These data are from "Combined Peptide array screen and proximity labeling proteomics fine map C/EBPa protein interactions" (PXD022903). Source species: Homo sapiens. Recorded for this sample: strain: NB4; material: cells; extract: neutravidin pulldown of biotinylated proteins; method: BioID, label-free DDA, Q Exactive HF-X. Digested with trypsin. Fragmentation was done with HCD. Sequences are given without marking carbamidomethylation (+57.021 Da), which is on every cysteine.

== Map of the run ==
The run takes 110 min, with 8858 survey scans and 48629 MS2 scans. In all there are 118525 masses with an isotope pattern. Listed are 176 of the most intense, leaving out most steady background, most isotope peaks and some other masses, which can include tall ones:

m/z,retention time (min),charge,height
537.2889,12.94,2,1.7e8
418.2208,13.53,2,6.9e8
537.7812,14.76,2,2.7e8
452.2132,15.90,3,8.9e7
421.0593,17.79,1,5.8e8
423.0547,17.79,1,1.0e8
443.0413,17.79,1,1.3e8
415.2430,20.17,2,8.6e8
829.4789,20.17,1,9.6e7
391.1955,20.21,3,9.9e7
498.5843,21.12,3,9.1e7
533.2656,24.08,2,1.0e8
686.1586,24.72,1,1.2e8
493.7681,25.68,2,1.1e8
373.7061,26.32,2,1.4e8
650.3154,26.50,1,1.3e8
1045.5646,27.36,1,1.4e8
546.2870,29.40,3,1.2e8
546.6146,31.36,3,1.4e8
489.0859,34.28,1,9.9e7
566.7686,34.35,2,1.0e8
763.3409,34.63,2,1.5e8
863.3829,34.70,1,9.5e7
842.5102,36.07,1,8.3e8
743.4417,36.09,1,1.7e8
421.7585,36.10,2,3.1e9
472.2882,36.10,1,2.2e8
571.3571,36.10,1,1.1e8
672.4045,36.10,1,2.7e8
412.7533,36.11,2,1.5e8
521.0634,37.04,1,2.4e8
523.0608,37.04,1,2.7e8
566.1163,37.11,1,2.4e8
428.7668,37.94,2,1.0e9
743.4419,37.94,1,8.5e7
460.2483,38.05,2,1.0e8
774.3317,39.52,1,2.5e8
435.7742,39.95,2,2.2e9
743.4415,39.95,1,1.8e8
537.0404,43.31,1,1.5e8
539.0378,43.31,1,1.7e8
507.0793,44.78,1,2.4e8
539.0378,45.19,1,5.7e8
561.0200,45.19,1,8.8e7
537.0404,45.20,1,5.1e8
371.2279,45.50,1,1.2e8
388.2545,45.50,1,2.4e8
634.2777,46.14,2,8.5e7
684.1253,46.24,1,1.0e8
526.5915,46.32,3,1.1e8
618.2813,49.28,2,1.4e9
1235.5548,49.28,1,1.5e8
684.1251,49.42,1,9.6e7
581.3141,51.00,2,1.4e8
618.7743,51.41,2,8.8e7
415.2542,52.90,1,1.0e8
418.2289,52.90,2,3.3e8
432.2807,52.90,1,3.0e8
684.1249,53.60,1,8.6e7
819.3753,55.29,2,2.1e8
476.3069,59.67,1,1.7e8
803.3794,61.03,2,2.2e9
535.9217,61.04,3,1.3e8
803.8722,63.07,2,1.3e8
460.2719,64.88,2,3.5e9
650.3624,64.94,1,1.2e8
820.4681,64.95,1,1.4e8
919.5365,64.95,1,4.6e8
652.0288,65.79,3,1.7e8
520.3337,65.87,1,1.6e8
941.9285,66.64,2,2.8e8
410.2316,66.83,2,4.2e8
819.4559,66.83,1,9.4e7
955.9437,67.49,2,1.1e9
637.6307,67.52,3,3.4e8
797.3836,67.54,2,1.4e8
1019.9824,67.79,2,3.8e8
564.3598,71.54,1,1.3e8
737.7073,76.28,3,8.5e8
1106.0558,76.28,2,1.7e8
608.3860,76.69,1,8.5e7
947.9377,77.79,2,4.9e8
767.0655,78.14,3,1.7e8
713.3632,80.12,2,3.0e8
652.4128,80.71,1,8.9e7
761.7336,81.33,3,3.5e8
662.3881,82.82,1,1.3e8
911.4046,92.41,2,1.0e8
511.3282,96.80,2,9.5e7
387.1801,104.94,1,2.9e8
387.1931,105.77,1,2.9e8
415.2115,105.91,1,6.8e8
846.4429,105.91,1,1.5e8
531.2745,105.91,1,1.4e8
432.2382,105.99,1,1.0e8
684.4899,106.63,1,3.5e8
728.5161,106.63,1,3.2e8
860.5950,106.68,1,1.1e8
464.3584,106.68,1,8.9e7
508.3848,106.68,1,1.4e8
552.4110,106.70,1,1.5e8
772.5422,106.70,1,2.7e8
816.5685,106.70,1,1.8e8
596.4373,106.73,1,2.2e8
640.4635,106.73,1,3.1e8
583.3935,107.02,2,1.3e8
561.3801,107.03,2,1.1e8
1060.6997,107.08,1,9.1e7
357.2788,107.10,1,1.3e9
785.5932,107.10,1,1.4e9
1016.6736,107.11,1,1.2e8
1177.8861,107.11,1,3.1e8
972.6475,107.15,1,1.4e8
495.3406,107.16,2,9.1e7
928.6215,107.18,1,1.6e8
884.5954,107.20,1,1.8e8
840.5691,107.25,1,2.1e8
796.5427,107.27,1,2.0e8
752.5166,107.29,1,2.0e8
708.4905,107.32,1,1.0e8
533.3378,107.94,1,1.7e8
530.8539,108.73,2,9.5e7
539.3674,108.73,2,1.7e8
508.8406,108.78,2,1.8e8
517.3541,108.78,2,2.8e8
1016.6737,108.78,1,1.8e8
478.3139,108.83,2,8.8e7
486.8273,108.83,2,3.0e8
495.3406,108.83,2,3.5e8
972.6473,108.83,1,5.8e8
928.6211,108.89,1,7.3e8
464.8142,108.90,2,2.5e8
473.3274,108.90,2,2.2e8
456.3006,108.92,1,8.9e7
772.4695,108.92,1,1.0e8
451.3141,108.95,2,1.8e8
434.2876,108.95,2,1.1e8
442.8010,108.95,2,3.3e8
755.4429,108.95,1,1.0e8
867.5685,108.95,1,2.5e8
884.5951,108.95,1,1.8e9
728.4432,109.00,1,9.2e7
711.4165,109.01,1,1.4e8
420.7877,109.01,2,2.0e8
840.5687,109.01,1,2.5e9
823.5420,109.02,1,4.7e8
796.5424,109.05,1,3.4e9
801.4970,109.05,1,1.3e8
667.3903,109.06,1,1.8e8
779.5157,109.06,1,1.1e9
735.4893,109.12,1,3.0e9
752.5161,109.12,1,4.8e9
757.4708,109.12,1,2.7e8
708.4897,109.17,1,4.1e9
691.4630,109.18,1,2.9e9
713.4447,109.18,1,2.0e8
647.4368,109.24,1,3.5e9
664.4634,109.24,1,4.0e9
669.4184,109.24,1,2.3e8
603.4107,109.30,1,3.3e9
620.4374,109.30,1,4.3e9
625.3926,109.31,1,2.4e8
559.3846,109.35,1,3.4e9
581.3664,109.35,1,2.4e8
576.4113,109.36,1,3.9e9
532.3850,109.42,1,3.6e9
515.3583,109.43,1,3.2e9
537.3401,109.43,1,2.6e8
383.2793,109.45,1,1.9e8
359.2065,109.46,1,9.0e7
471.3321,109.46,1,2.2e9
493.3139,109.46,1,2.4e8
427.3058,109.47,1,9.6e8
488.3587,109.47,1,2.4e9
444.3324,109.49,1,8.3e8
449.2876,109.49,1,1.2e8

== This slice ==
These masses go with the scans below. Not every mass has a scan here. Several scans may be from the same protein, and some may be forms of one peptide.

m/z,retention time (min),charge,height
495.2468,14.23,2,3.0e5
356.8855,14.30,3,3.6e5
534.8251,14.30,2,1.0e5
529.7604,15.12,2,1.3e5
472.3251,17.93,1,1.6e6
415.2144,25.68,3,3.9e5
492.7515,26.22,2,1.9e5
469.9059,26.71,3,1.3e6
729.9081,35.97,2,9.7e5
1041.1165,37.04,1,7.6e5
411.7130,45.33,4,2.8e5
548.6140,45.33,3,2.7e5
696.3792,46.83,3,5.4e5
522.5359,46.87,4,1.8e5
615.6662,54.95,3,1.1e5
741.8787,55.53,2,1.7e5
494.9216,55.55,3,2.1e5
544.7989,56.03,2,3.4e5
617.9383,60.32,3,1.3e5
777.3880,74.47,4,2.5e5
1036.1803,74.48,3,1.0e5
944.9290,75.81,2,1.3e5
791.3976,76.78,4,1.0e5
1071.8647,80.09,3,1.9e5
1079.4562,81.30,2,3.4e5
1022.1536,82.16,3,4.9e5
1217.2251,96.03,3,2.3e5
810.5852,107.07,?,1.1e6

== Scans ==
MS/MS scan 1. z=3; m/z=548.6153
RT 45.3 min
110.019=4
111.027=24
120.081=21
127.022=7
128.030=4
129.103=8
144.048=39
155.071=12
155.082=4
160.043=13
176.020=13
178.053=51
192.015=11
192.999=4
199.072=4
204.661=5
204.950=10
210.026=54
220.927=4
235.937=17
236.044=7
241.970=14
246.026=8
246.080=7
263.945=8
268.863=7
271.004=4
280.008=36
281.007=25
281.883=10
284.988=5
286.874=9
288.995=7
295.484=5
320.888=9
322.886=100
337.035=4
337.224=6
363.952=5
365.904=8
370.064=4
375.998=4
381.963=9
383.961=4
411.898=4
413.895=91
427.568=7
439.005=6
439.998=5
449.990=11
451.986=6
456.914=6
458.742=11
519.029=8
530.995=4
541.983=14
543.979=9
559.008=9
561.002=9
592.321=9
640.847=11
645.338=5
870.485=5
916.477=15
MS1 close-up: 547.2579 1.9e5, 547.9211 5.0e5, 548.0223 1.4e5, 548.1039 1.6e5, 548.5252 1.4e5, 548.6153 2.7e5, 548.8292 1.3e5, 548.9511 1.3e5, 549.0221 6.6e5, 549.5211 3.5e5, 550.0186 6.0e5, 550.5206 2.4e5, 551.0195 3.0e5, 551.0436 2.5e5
Candidate: ESFPGPIPLHQHER (low)
Source protein: Zinc finger E-box-binding homeobox 2 (ZEB2, O60315), if the peptide is right
Annotated peaks:
immonium F: 120.08
y7: 916.48
y11²⁺: 640.85
y7²⁺: 458.74
y10²⁺: 592.32
y11³⁺: 427.57
b2-H2O: 199.07

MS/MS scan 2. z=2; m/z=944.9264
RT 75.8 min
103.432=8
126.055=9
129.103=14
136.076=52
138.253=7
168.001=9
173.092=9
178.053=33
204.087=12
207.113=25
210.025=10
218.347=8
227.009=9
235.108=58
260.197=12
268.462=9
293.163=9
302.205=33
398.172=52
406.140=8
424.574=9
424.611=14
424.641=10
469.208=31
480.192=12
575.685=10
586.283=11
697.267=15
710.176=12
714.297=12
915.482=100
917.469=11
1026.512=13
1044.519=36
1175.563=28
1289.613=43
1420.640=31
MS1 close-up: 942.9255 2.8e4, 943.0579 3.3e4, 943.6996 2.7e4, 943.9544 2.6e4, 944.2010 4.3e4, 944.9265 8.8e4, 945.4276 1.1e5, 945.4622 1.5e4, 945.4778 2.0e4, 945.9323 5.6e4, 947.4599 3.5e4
Candidate: AYYAMNMEPNSDELLK (high)
Source protein: Zinc finger E-box-binding homeobox 2 (ZEB2, O60315)
Annotated peaks:
y8: 915.48
b2: 235.11
b3: 398.17
immonium Y: 136.08
y11: 1289.61
y9: 1044.52
y12: 1420.64
b4: 469.21
y10: 1175.56
a2: 207.11
b6-NH3: 697.27
y1-H2O: 129.10
y9-H2O: 1026.51
b6: 714.30
internal YAMN: 480.19
y2: 260.20

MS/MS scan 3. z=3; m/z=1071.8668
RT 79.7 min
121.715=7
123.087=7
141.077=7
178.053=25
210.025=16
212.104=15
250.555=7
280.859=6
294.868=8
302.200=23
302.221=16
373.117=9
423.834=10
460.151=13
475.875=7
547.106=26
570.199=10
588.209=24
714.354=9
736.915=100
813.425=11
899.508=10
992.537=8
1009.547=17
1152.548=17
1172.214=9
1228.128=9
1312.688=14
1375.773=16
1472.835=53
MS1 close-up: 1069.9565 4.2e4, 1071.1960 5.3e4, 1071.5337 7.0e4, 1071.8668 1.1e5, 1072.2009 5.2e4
Candidate: DPCSQPEEQGVTSPNIPPVGLPVVSHNGATK with an M+2 precursor (fairly high)
Source protein: Zinc finger E-box-binding homeobox 2 (ZEB2, O60315)
Annotated peaks:
y15²⁺: 736.92
y15: 1472.84
b5: 588.21
y10: 1009.55
y14: 1375.77
internal PN: 212.10
y26²⁺: 1312.69
b4: 460.15
y8: 813.43
b5-H2O: 570.20
b3: 373.12
y7: 714.35

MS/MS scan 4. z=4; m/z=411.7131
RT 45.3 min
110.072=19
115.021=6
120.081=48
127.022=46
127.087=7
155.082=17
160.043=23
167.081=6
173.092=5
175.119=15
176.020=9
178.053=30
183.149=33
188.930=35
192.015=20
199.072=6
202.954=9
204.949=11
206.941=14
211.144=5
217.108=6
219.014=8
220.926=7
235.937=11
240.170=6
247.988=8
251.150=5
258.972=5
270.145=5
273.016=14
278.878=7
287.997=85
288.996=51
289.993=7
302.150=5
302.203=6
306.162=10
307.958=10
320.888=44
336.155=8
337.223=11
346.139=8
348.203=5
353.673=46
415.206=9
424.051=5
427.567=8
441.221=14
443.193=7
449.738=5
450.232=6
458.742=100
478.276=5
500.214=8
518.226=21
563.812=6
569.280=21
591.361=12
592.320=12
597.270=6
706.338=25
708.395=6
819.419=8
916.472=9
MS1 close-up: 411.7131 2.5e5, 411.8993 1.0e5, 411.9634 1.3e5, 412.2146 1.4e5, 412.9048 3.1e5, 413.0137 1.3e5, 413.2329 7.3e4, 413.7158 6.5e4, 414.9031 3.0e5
Candidate: ESFPGPIPLHQHER (high)
Source protein: Zinc finger E-box-binding homeobox 2 (ZEB2, O60315)
Annotated peaks:
y7²⁺: 458.74
immonium F: 120.08
y5²⁺: 353.67
internal PI-CO: 183.15
y5: 706.34
y4: 569.28
b5: 518.23
immonium H: 110.07
internal PG: 155.08
y1: 175.12
y3: 441.22
y10²⁺: 592.32
y7³⁺: 306.16
y7: 916.47
b5-H2O: 500.21
y11³⁺: 427.57
a3: 336.16
y6: 819.42
b3-H2O: 346.14
b4-H2O: 443.19
internal PG-CO: 127.09
y9²⁺: 563.81
b6-H2O: 597.27
b2-H2O: 199.07
y7-NH3²⁺: 450.23
internal PI: 211.14
internal FPG: 302.15
internal PLH: 348.20
internal LH: 251.15
y7-H2O²⁺: 449.74

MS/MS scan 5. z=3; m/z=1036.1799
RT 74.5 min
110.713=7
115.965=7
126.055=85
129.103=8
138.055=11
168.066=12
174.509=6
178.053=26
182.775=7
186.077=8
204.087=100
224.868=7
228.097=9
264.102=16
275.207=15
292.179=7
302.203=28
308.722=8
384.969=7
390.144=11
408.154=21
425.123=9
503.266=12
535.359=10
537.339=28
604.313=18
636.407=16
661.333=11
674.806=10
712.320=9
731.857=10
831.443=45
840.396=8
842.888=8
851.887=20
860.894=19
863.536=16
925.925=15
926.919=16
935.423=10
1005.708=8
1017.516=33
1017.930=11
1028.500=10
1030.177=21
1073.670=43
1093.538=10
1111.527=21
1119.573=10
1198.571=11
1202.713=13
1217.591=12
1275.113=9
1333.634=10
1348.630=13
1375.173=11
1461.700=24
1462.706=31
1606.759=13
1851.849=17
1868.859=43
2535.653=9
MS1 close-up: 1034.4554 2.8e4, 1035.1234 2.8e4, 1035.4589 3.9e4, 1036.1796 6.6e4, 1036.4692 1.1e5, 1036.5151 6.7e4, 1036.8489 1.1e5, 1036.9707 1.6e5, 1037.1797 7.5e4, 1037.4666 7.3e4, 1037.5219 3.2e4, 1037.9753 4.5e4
Candidate: ASSISLDHNSVSSSSENSDEPLNLTFIKK (fairly high)
Source protein: Zinc finger E-box-binding homeobox 2 (ZEB2, O60315)
Annotated peaks:
y9: 1073.67
y9²⁺: 537.34
b11: 1111.53
precursor-H2O³⁺: 1030.18
b17²⁺: 851.89
y7: 863.54
y5: 636.41
y2: 275.21
y10: 1202.71
b12: 1198.57
y4: 535.36
b3-H2O: 228.10
y1-H2O: 129.10

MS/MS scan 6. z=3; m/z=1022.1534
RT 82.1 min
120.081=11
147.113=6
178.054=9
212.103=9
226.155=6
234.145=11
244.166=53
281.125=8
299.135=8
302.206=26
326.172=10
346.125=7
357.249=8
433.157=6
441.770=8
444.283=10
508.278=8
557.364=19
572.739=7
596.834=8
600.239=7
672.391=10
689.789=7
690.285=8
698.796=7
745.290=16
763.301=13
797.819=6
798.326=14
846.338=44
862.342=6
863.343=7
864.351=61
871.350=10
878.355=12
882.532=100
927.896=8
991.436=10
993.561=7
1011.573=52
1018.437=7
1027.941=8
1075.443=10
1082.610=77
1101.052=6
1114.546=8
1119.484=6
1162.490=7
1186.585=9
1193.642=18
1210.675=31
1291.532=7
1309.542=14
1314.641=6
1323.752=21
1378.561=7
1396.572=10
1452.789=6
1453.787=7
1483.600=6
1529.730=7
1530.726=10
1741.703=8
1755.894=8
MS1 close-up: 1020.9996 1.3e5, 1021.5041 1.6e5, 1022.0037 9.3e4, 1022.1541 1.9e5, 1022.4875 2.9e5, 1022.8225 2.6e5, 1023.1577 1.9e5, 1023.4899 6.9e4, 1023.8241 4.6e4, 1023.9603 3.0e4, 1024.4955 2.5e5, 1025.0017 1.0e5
Candidate: NSHSSSYTPNSFSSEELQAEPLDLSLPK (high)
Source protein: Zinc finger E-box-binding homeobox 2 (ZEB2, O60315)
Annotated peaks:
y8: 882.53
y10: 1082.61
b8: 864.35
y2: 244.17
y9: 1011.57
b8-H2O: 846.34
y11: 1210.68
y12: 1323.75
y5: 557.36
y11-NH3: 1193.64
b7-H2O: 745.29
b15-NH3²⁺: 798.33
b12: 1309.54
b7: 763.30
immonium F: 120.08
y6: 672.39
b10: 1075.44
y4: 444.28
internal PLD: 326.17
b13: 1396.57
b16²⁺: 871.35
internal PN: 212.10
y11-H2O²⁺: 596.83
y8²⁺: 441.77
y3: 357.25
b13-NH3²⁺: 690.29
b16: 1741.70
b17²⁺: 927.90
y16: 1755.89
internal PNS: 299.14
internal PNS-H2O: 281.13
internal SEE: 346.13
b13-H2O: 1378.56
y13 13C: 1453.79
b12-H2O: 1291.53
b13²⁺: 698.80
b6: 600.24
b11: 1162.49
b19-H2O²⁺: 1018.44
y9-H2O: 993.56
b11-H2O²⁺: 572.74
b13-H2O²⁺: 689.79
b15-H2O²⁺: 797.82
b14: 1483.60
internal SSEE: 433.16
y13: 1452.79
b16-H2O²⁺: 862.34
y2-H2O: 226.16
y1: 147.11
y20²⁺: 1101.05

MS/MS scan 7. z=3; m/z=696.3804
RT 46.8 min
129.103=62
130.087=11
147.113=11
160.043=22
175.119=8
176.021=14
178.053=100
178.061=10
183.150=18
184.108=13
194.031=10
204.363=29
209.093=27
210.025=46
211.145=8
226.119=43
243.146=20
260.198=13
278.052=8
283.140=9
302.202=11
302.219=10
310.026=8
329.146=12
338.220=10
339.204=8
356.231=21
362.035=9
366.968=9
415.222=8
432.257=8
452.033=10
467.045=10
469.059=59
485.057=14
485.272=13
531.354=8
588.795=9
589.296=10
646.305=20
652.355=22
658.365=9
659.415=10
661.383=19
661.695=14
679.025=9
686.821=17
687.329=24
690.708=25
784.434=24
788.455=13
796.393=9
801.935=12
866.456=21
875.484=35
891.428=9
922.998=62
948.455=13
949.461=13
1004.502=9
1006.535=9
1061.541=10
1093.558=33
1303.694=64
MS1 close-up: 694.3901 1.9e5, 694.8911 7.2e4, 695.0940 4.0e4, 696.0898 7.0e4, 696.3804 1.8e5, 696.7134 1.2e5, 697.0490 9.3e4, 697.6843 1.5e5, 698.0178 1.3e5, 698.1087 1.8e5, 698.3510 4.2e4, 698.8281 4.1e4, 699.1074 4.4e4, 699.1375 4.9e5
Candidate: NKLENGKPLSMSEQTGLLK (high)
Source protein: Zinc finger E-box-binding homeobox 2 (ZEB2, O60315)
Annotated peaks:
y12: 1303.69
y17²⁺: 923.00
y1-H2O: 129.10
b2-NH3: 226.12
y8: 875.48
y10: 1093.56
precursor-NH3³⁺: 690.71
b7: 784.43
y12²⁺: 652.36
y16²⁺: 866.46
b3: 356.23
b2: 243.15
y2: 260.20
b4: 485.27
y7: 788.46
y15²⁺: 801.94
y1: 147.11
y1-NH3: 130.09
b3-H2O: 338.22
y6: 659.42
y9: 1006.54
y18³⁺: 658.37
y5: 531.35
b3-NH3: 339.20

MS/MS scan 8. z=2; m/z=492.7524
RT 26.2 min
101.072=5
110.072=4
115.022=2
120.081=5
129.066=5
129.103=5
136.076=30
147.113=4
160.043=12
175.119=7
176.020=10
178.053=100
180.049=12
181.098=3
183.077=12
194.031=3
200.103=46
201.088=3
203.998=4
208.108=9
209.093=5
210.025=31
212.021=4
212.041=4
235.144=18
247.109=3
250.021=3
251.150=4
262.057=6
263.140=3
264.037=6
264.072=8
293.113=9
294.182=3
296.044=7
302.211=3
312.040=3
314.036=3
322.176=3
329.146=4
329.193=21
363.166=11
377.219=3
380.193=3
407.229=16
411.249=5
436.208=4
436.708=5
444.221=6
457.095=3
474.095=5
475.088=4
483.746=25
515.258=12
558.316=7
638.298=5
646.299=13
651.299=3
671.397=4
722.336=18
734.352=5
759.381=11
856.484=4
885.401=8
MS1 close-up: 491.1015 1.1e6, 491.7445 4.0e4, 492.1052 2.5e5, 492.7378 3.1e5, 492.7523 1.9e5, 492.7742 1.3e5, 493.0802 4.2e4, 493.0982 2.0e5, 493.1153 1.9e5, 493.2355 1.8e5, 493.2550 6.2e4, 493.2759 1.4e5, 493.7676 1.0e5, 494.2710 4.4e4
Candidate: QPIMADGPR (high)
Source protein: Zinc finger E-box-binding homeobox 2 (ZEB2, O60315)
Annotated peaks:
precursor-H2O²⁺: 483.75
y3: 329.19
y6: 646.30
y5: 515.26
y7: 759.38
b2-H2O: 208.11
y1: 175.12
y4: 444.22
b2-NH3: 209.09
b6-H2O: 638.30
a1: 101.07
y7²⁺: 380.19
b3-NH3: 322.18
Likely interfering peptide: VYAEDPYK, 2+, precursor 492.74. Ions: y1 147.11, b2 263.14, y3 407.23, y5 651.30, y6 722.34, y7 885.40

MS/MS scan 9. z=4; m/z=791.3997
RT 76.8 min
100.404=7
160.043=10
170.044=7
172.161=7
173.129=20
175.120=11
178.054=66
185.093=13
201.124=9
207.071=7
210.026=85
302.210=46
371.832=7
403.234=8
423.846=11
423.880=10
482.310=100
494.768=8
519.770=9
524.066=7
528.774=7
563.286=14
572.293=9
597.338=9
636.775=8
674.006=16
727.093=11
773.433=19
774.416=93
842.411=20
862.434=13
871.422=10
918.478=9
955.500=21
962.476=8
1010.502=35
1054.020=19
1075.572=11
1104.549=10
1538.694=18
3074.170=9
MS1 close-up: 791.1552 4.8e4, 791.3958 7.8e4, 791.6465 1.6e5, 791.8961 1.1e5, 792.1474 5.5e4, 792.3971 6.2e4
Candidate: SPVKPMDSITSPSIAELHNSVTNCDPPLR (fairly high)
Source protein: Zinc finger E-box-binding homeobox 2 (ZEB2, O60315)
Annotated peaks:
y4: 482.31
y18²⁺: 1010.50
b9: 955.50
b8: 842.41
y19²⁺: 1054.02
y18³⁺: 674.01
b11-H2O²⁺: 563.29
b2: 185.09
y1: 175.12
y20²⁺: 1104.55
y7: 871.42
b11²⁺: 572.29
b10-H2O²⁺: 519.77
y5: 597.34
b10²⁺: 528.77

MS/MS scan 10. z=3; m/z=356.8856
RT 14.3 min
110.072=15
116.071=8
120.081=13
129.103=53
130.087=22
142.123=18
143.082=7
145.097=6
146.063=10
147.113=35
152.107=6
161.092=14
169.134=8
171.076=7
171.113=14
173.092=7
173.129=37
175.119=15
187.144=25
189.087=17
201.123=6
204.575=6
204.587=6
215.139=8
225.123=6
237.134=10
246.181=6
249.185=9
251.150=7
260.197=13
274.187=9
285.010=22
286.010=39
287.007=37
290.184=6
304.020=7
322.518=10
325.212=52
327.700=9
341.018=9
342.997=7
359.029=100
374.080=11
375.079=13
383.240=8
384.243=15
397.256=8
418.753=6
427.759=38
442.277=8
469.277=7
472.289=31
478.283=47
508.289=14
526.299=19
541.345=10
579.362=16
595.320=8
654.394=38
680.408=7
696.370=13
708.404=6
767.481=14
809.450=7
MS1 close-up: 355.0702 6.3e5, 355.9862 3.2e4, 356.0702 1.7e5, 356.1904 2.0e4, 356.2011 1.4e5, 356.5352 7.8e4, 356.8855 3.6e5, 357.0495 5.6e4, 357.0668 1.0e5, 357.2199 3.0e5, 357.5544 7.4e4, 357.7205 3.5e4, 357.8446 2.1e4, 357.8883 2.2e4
Candidate: LTSLKEHIK (high)
Source protein: Zinc finger E-box-binding homeobox 2 (ZEB2, O60315)
Annotated peaks:
y1-H2O: 129.10
y8²⁺: 478.28
y7²⁺: 427.76
y5: 654.39
y1: 147.11
a2: 187.14
y1-NH3: 130.09
y4: 526.30
y6²⁺: 384.24
immonium H: 110.07
y4-H2O: 508.29
y6: 767.48
y2: 260.20
y5²⁺: 327.70
y3: 397.26
b2: 215.14
b7: 809.45
y8-H2O²⁺: 469.28
y7-H2O²⁺: 418.75

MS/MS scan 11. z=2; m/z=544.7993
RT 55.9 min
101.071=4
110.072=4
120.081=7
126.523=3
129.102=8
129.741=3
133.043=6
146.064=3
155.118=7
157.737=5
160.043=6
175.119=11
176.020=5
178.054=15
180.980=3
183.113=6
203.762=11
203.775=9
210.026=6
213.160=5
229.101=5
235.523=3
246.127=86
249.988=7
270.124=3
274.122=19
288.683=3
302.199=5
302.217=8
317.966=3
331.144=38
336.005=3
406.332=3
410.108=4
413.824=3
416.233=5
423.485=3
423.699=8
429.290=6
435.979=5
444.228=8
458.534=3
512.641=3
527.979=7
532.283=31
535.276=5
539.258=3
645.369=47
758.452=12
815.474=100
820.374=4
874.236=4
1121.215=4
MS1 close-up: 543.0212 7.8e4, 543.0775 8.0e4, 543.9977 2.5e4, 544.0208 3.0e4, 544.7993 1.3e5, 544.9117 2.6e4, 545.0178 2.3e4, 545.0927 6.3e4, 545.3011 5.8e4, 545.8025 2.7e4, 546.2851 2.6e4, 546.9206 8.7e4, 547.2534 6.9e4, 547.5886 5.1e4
Candidate: CIGLISVNGR (high)
Source protein: Zinc finger E-box-binding homeobox 2 (ZEB2, O60315)
Annotated peaks:
y8: 815.47
a2: 246.13
y6: 645.37
b3: 331.14
y5: 532.28
b2: 274.12
y7: 758.45
y1: 175.12
b4: 444.23
a1: 133.04
a4: 416.23

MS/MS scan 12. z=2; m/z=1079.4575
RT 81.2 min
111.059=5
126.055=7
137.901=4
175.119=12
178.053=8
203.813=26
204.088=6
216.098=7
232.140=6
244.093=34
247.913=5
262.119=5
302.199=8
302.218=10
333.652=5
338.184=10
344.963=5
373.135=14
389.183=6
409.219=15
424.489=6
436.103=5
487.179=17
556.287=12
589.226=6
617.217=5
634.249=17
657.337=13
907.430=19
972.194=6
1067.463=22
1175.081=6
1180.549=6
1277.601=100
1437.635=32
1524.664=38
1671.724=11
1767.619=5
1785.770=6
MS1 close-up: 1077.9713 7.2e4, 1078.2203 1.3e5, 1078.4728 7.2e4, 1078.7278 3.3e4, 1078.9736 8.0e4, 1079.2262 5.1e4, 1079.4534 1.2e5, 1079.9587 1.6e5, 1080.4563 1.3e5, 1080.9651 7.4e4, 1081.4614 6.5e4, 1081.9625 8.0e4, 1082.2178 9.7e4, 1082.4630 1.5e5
Candidate: NEENFSCPLCSYTFAYR (high)
Source protein: Zinc finger E-box-binding homeobox 2 (ZEB2, O60315)
Annotated peaks:
y10: 1277.60
y12: 1524.66
b2: 244.09
y11: 1437.64
y8: 1067.46
y7: 907.43
b5: 634.25
b4: 487.18
y3: 409.22
b3: 373.14
y5: 657.34
y4: 556.29
y1: 175.12
y13: 1671.72
y2: 338.18
a2: 216.10
y14: 1785.77
y9: 1180.55
internal NF: 262.12
b5-NH3: 617.22

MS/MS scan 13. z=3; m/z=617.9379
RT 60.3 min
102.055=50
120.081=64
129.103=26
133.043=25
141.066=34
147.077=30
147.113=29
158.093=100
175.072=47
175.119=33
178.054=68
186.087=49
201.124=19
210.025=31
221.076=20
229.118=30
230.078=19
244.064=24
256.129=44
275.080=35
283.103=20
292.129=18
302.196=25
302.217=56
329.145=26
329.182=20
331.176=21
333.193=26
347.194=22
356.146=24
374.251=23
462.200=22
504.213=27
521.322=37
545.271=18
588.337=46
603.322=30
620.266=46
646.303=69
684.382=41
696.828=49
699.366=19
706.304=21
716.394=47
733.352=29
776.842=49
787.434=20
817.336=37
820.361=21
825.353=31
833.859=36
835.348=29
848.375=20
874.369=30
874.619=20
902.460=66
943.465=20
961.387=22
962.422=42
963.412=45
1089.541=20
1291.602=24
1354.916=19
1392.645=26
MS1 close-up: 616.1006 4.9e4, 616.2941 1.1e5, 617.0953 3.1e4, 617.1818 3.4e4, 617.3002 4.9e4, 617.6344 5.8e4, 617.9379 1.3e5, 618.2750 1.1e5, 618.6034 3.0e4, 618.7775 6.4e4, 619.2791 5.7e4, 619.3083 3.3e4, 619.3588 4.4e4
Candidate: NANCTSDFEEYFAKR (high)
Source protein: Zinc finger E-box-binding homeobox 2 (ZEB2, O60315)
Annotated peaks:
a2: 158.09
y10²⁺: 646.30
immonium F: 120.08
immonium E: 102.06
b2: 186.09
y12²⁺: 776.84
y11²⁺: 696.83
y5: 684.38
y4: 521.32
y13²⁺: 833.86
y1: 175.12
y13-NH3²⁺: 825.35
y11: 1392.65
immonium C(cam): 133.04
y10: 1291.60
y3: 374.25
y8: 1089.54
b3-NH3: 283.10
y8²⁺: 545.27

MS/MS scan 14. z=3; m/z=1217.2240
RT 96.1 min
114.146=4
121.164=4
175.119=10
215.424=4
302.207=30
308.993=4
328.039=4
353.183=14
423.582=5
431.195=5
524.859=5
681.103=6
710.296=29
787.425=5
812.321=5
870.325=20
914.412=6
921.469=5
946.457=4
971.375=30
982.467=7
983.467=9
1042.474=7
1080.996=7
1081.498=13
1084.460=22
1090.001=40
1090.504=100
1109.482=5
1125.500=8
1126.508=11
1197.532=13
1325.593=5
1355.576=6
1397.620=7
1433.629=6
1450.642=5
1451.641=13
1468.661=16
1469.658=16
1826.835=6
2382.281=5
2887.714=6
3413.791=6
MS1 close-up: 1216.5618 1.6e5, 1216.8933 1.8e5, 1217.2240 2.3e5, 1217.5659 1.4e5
Candidate: LGTPEANGQEENDLPPGTPDAFAQLLTCPYCDR with an M+3 precursor (fairly high)
Source protein: Zinc finger E-box-binding homeobox 2 (ZEB2, O60315)
Annotated peaks:
y19²⁺ 13C: 1090.50
y19²⁺: 1090.00
y7: 971.38
y5: 710.30
y8: 1084.46
y6: 870.33
b14 13C: 1469.66
b14: 1468.66
internal PPGT: 353.18
y9: 1197.53
b14-NH3: 1451.64
y19-NH3²⁺: 1081.50
b11: 1126.51
y1: 175.12
y19-H2O²⁺: 1081.00
b13: 1355.58
y15: 1826.84
internal PDAF: 431.20
b14-H2O: 1450.64
y10: 1325.59
b11-NH3: 1109.48

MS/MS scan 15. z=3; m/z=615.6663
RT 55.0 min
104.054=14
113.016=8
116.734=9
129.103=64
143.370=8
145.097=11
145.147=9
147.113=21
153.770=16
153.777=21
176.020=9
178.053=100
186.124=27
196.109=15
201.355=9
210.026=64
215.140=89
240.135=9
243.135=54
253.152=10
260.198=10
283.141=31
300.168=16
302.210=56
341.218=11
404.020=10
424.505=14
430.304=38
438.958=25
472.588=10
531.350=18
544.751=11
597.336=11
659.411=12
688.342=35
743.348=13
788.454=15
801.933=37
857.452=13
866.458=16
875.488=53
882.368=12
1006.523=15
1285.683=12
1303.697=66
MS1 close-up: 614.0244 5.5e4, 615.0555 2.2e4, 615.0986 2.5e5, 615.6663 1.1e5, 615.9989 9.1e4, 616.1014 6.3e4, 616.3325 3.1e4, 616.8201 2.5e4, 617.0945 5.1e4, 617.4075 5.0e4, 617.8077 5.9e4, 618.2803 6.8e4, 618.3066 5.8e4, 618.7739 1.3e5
Relative to scan 7, the neutral mass is about 242.14 Da lighter. The peaks in common include scan 7's y5, y6, y7, y8, y9, y12, y15²⁺ and y16²⁺. Shifted by that mass: scan 7's b4 to 243.14 (b2 here).
Candidate: LENGKPLSMSEQTGLLK (high)
Source protein: Zinc finger E-box-binding homeobox 2 (ZEB2, O60315)
Annotated peaks:
a2: 215.14
y12: 1303.70
y1-H2O: 129.10
b2: 243.14
y8: 875.49
y4: 430.30
y15²⁺: 801.93
internal GK: 186.12
y1: 147.11
y5: 531.35
y16²⁺: 866.46
internal NGK: 300.17
y7: 788.45
y9: 1006.52
immonium M: 104.05
y16-H2O²⁺: 857.45
y12-H2O: 1285.68
y6: 659.41
y2: 260.20

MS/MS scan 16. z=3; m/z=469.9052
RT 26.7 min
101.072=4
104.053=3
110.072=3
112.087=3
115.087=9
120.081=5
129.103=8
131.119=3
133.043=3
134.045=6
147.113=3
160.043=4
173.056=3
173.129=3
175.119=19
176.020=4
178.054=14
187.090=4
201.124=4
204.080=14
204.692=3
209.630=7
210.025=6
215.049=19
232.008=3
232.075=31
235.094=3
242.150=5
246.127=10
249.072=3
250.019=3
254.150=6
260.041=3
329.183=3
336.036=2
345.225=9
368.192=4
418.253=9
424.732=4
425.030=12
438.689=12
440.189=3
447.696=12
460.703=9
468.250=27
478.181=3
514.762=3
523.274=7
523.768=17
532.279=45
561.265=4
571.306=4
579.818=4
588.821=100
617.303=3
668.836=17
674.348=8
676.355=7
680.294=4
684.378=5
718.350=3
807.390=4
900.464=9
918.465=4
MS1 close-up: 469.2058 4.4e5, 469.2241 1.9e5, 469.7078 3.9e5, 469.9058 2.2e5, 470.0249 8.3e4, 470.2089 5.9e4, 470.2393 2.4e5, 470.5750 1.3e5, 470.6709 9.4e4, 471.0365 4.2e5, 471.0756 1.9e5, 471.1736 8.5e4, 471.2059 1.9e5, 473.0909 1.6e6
Candidate: ACLQSLTTDSRR (high)
Source protein: Zinc finger E-box-binding homeobox 2 (ZEB2, O60315)
Annotated peaks:
y10²⁺: 588.82
y9²⁺: 532.28
b2: 232.08
y8²⁺: 468.25
y1: 175.12
y11²⁺: 668.84
y9-NH3²⁺: 523.77
a2: 204.08
y3: 418.25
y3²⁺: 209.63
y9-H2O²⁺: 523.27
internal LQ: 242.15
y8-NH3: 918.47
y10-H2O²⁺: 579.82
y7²⁺: 424.73
internal SL: 201.12
y6²⁺: 368.19
immonium Q: 101.07
y6-NH3: 718.35
internal SL-CO: 173.13
immonium R-NH3: 112.09
internal LQS: 329.18
immonium C(cam): 133.04
b11²⁺: 617.30

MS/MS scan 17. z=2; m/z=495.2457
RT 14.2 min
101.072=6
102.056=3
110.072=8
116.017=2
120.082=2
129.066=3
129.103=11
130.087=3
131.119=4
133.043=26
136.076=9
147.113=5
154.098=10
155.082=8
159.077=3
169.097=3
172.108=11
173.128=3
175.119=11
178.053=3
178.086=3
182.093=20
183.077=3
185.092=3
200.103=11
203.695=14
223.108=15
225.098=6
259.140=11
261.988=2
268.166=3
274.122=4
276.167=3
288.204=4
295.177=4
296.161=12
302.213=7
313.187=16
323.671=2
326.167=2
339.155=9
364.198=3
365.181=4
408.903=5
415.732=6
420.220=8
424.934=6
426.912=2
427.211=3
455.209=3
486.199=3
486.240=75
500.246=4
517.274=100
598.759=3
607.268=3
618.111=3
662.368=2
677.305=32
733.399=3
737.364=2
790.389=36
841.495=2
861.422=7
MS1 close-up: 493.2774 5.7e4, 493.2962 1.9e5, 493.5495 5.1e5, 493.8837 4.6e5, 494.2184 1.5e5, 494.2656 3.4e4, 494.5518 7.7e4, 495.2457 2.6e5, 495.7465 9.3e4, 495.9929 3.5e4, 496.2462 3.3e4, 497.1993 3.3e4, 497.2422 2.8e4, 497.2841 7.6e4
Candidate: QALCPGSTR (high)
Source protein: Rho guanine nucleotide exchange factor 2 (ARHGEF2, Q92974)
Annotated peaks:
y5: 517.27
precursor-H2O²⁺: 486.24
y7: 790.39
y6: 677.31
immonium C(cam): 133.04
b2-H2O: 182.09
b3: 313.19
b3-NH3: 296.16
y1: 175.12
y5²⁺: 259.14
a2: 172.11
b2: 200.10
y6²⁺: 339.16
y4: 420.22
internal PG: 155.08
y8: 861.42
a1: 101.07
b3-H2O: 295.18
y5-NH3: 500.25
internal LC: 274.12
b2-NH3: 183.08
b4-H2O: 455.21
y2: 276.17

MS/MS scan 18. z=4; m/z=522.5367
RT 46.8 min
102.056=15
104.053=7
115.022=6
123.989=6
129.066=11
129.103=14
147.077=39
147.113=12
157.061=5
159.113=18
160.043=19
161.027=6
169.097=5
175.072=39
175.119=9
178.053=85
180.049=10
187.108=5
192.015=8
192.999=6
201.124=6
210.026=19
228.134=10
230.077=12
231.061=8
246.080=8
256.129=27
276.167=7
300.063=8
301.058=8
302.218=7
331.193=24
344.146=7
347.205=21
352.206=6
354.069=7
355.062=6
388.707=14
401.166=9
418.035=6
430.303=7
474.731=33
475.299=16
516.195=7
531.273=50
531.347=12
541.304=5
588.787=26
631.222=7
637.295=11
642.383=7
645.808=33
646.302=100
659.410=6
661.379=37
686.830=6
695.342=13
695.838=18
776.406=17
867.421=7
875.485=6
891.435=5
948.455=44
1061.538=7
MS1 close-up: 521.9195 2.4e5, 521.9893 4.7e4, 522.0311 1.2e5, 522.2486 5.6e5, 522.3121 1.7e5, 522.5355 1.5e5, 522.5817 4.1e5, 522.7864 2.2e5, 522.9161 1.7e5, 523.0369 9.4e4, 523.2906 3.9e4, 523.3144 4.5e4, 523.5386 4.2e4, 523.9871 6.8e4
Same neutral mass as scan 7, at another charge and at about the same time. The peaks in common include that scan's y1, y5, y6 and y8.
Candidate: NKLENGKPLSMSEQTGLLK (fairly high)
Source protein: Zinc finger E-box-binding homeobox 2 (ZEB2, O60315)
Annotated peaks:
immonium E: 102.06
y1-H2O: 129.10
y5: 531.35
y1: 147.11
y6-NH3: 642.38
immonium M: 104.05
y4: 430.30
y6: 659.41
y8: 875.49
b10²⁺: 541.30
Likely interfering peptide: SSVNDIGDDWKATR, 3+, precursor 521.92. Ions: b2 175.07, y1 175.12, y2 276.17, y3 347.21, y4 475.30, y5 661.38, y6 776.41, y7 891.44, y8 948.46, y9 1061.54

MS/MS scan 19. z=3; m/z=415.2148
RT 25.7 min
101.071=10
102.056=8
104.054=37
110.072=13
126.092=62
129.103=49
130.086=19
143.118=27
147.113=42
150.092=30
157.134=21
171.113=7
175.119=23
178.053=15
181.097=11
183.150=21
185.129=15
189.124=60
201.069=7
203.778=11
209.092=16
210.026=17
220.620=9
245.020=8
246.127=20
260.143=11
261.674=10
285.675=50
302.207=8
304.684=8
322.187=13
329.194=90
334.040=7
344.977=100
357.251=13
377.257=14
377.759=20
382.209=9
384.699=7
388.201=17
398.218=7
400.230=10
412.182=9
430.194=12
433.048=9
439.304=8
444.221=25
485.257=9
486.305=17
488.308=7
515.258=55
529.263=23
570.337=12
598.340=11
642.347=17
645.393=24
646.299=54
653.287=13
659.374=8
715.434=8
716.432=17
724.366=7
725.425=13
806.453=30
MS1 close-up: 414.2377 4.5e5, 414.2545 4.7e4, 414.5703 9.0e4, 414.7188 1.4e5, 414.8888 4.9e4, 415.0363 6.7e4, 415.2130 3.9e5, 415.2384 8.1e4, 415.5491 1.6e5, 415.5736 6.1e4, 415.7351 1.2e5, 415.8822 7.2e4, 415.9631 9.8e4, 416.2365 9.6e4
Relative to scan 8, this peptide measures about 259.13 Da heavier. Recurring here: scan 8's y1, y3, y4, y5 and y6.
Candidate: MKQPIMADGPR (high)
Source protein: Zinc finger E-box-binding homeobox 2 (ZEB2, O60315)
Annotated peaks:
y3: 329.19
y5: 515.26
y6: 646.30
immonium M: 104.05
y4: 444.22
y1: 175.12
b3: 388.20
b2: 260.14
b5: 598.34
immonium Q: 101.07
b4: 485.26

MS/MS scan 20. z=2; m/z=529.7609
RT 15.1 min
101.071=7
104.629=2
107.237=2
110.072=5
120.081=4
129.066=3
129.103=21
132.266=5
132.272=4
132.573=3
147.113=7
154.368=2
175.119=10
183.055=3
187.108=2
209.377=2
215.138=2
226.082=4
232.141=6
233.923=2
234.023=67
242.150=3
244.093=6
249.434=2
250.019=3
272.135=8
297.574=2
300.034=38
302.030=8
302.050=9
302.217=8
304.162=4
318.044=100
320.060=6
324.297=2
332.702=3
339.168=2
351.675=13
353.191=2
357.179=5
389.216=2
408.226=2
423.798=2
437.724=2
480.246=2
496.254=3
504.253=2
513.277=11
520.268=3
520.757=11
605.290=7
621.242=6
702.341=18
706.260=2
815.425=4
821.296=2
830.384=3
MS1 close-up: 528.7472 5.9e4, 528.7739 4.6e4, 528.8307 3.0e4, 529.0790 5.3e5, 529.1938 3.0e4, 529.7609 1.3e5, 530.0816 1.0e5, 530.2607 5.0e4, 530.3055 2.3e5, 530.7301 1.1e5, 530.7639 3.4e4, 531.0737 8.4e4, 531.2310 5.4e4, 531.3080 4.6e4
Candidate: QDLPSEQNK (high)
Source protein: Hematopoietically-expressed homeobox protein HHEX (HHEX, Q03014)
Annotated peaks:
y1-H2O: 129.10
y6: 702.34
y6²⁺: 351.68
precursor-H2O²⁺: 520.76
y1: 147.11
y5: 605.29
a1: 101.07
b2: 244.09
b3: 357.18
b2-H2O: 226.08
y7: 815.43
b3-H2O: 339.17
y3: 389.22

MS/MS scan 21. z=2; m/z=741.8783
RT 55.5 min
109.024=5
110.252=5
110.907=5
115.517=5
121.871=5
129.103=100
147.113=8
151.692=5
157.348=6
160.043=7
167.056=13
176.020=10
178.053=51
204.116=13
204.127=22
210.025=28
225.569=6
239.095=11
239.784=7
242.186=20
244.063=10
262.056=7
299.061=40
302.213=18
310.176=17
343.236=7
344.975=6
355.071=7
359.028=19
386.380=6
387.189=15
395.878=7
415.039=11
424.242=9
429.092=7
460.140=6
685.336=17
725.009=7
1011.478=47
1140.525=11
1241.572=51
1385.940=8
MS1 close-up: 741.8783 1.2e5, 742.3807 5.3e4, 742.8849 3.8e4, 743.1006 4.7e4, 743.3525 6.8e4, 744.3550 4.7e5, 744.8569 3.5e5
Candidate: IKTEPLDFNDYK (high)
Source protein: Zinc finger E-box-binding homeobox 2 (ZEB2, O60315)
Annotated peaks:
y1-H2O: 129.10
y10: 1241.57
y8: 1011.48
b2: 242.19
y11²⁺: 685.34
y2: 310.18
y9: 1140.53
y1: 147.11
b3: 343.24

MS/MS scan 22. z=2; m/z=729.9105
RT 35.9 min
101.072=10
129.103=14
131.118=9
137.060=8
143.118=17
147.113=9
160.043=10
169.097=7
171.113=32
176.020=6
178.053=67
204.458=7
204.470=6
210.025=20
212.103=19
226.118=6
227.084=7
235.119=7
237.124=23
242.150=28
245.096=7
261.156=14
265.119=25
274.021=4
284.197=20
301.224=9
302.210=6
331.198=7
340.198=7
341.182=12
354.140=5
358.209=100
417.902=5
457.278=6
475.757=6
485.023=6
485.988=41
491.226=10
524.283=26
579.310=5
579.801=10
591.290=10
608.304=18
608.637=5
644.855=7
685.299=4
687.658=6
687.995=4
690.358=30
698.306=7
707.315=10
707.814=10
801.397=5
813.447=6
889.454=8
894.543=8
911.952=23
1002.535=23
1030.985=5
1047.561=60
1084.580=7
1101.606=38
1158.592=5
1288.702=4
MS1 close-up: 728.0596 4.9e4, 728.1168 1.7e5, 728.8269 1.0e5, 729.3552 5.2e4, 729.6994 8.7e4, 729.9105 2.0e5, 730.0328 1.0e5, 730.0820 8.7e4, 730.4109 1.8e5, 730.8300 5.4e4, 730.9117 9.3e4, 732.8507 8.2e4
Candidate: AVLQPHENIVPNK (high)
Source protein: Zinc finger E-box-binding homeobox 2 (ZEB2, O60315)
Annotated peaks:
y3: 358.21
y9: 1047.56
b10: 1101.61
b2: 171.11
internal PHENIV: 690.36
internal LQ: 242.15
y9²⁺: 524.28
b9: 1002.54
b3: 284.20
internal PN: 212.10
a2: 143.12
y1-H2O: 129.10
y2: 261.16
y3-NH3: 341.18
y10-NH3²⁺: 579.80
immonium Q: 101.07
internal PHENI: 591.29
y1: 147.11
b8: 889.45
y11²⁺: 644.86
y3-H2O: 340.20
internal PH: 235.12
b10-NH3: 1084.58
y8²⁺: 475.76
y4: 457.28
internal QP: 226.12
y7: 813.45
y10-H2O²⁺: 579.31
y10-NH3: 1158.59
y11: 1288.70

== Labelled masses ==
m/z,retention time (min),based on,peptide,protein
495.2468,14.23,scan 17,QALCPGSTR,ARHGEF2
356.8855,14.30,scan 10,LTSLKEHIK,ZEB2
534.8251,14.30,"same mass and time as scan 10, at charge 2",LTSLKEHIK,ZEB2
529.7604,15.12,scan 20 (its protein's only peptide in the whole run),QDLPSEQNK,HHEX (rests on one peptide)
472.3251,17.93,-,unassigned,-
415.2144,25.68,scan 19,MKQPIMADGPR,ZEB2
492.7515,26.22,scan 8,QPIMADGPR,ZEB2
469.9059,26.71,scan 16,ACLQSLTTDSRR,ZEB2
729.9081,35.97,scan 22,AVLQPHENIVPNK,ZEB2
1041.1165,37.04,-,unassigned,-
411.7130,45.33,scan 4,ESFPGPIPLHQHER,ZEB2
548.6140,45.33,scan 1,ESFPGPIPLHQHER (uncertain),"ZEB2, if the peptide is right"
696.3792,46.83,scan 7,NKLENGKPLSMSEQTGLLK,ZEB2
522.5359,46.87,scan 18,NKLENGKPLSMSEQTGLLK,ZEB2
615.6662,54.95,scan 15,LENGKPLSMSEQTGLLK,ZEB2
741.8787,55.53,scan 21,IKTEPLDFNDYK,ZEB2
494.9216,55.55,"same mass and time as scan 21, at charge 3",IKTEPLDFNDYK,ZEB2
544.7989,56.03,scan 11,CIGLISVNGR,ZEB2
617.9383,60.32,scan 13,NANCTSDFEEYFAKR,ZEB2
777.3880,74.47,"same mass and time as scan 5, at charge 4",ASSISLDHNSVSSSSENSDEPLNLTFIKK,ZEB2
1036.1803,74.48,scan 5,ASSISLDHNSVSSSSENSDEPLNLTFIKK,ZEB2
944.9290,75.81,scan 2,AYYAMNMEPNSDELLK,ZEB2
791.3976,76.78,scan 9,SPVKPMDSITSPSIAELHNSVTNCDPPLR,ZEB2
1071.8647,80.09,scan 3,DPCSQPEEQGVTSPNIPPVGLPVVSHNGATK with an M+2 precursor,ZEB2
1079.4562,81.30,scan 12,NEENFSCPLCSYTFAYR,ZEB2
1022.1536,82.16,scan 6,NSHSSSYTPNSFSSEELQAEPLDLSLPK,ZEB2
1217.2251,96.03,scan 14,LGTPEANGQEENDLPPGTPDAFAQLLTCPYCDR with an M+3 precursor,ZEB2
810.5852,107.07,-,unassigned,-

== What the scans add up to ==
- Scans 2, 3, 4, 5, 6, 7, 8, 9, 10, 11, 12, 13, 14, 15, 16, 18, 19, 21 and 22: 18 peptides of Zinc finger E-box-binding homeobox 2 (ZEB2, O60315). These scans cover residues 1-11, 137-151, 186-218, 223-231, 237-253, 334-343, 371-401, 493-523, 538-549, 588-601, 612-624, 661-676, 731-759, 795-822 and 839-867 of its 1214 residues. Scan 1 may belong here too.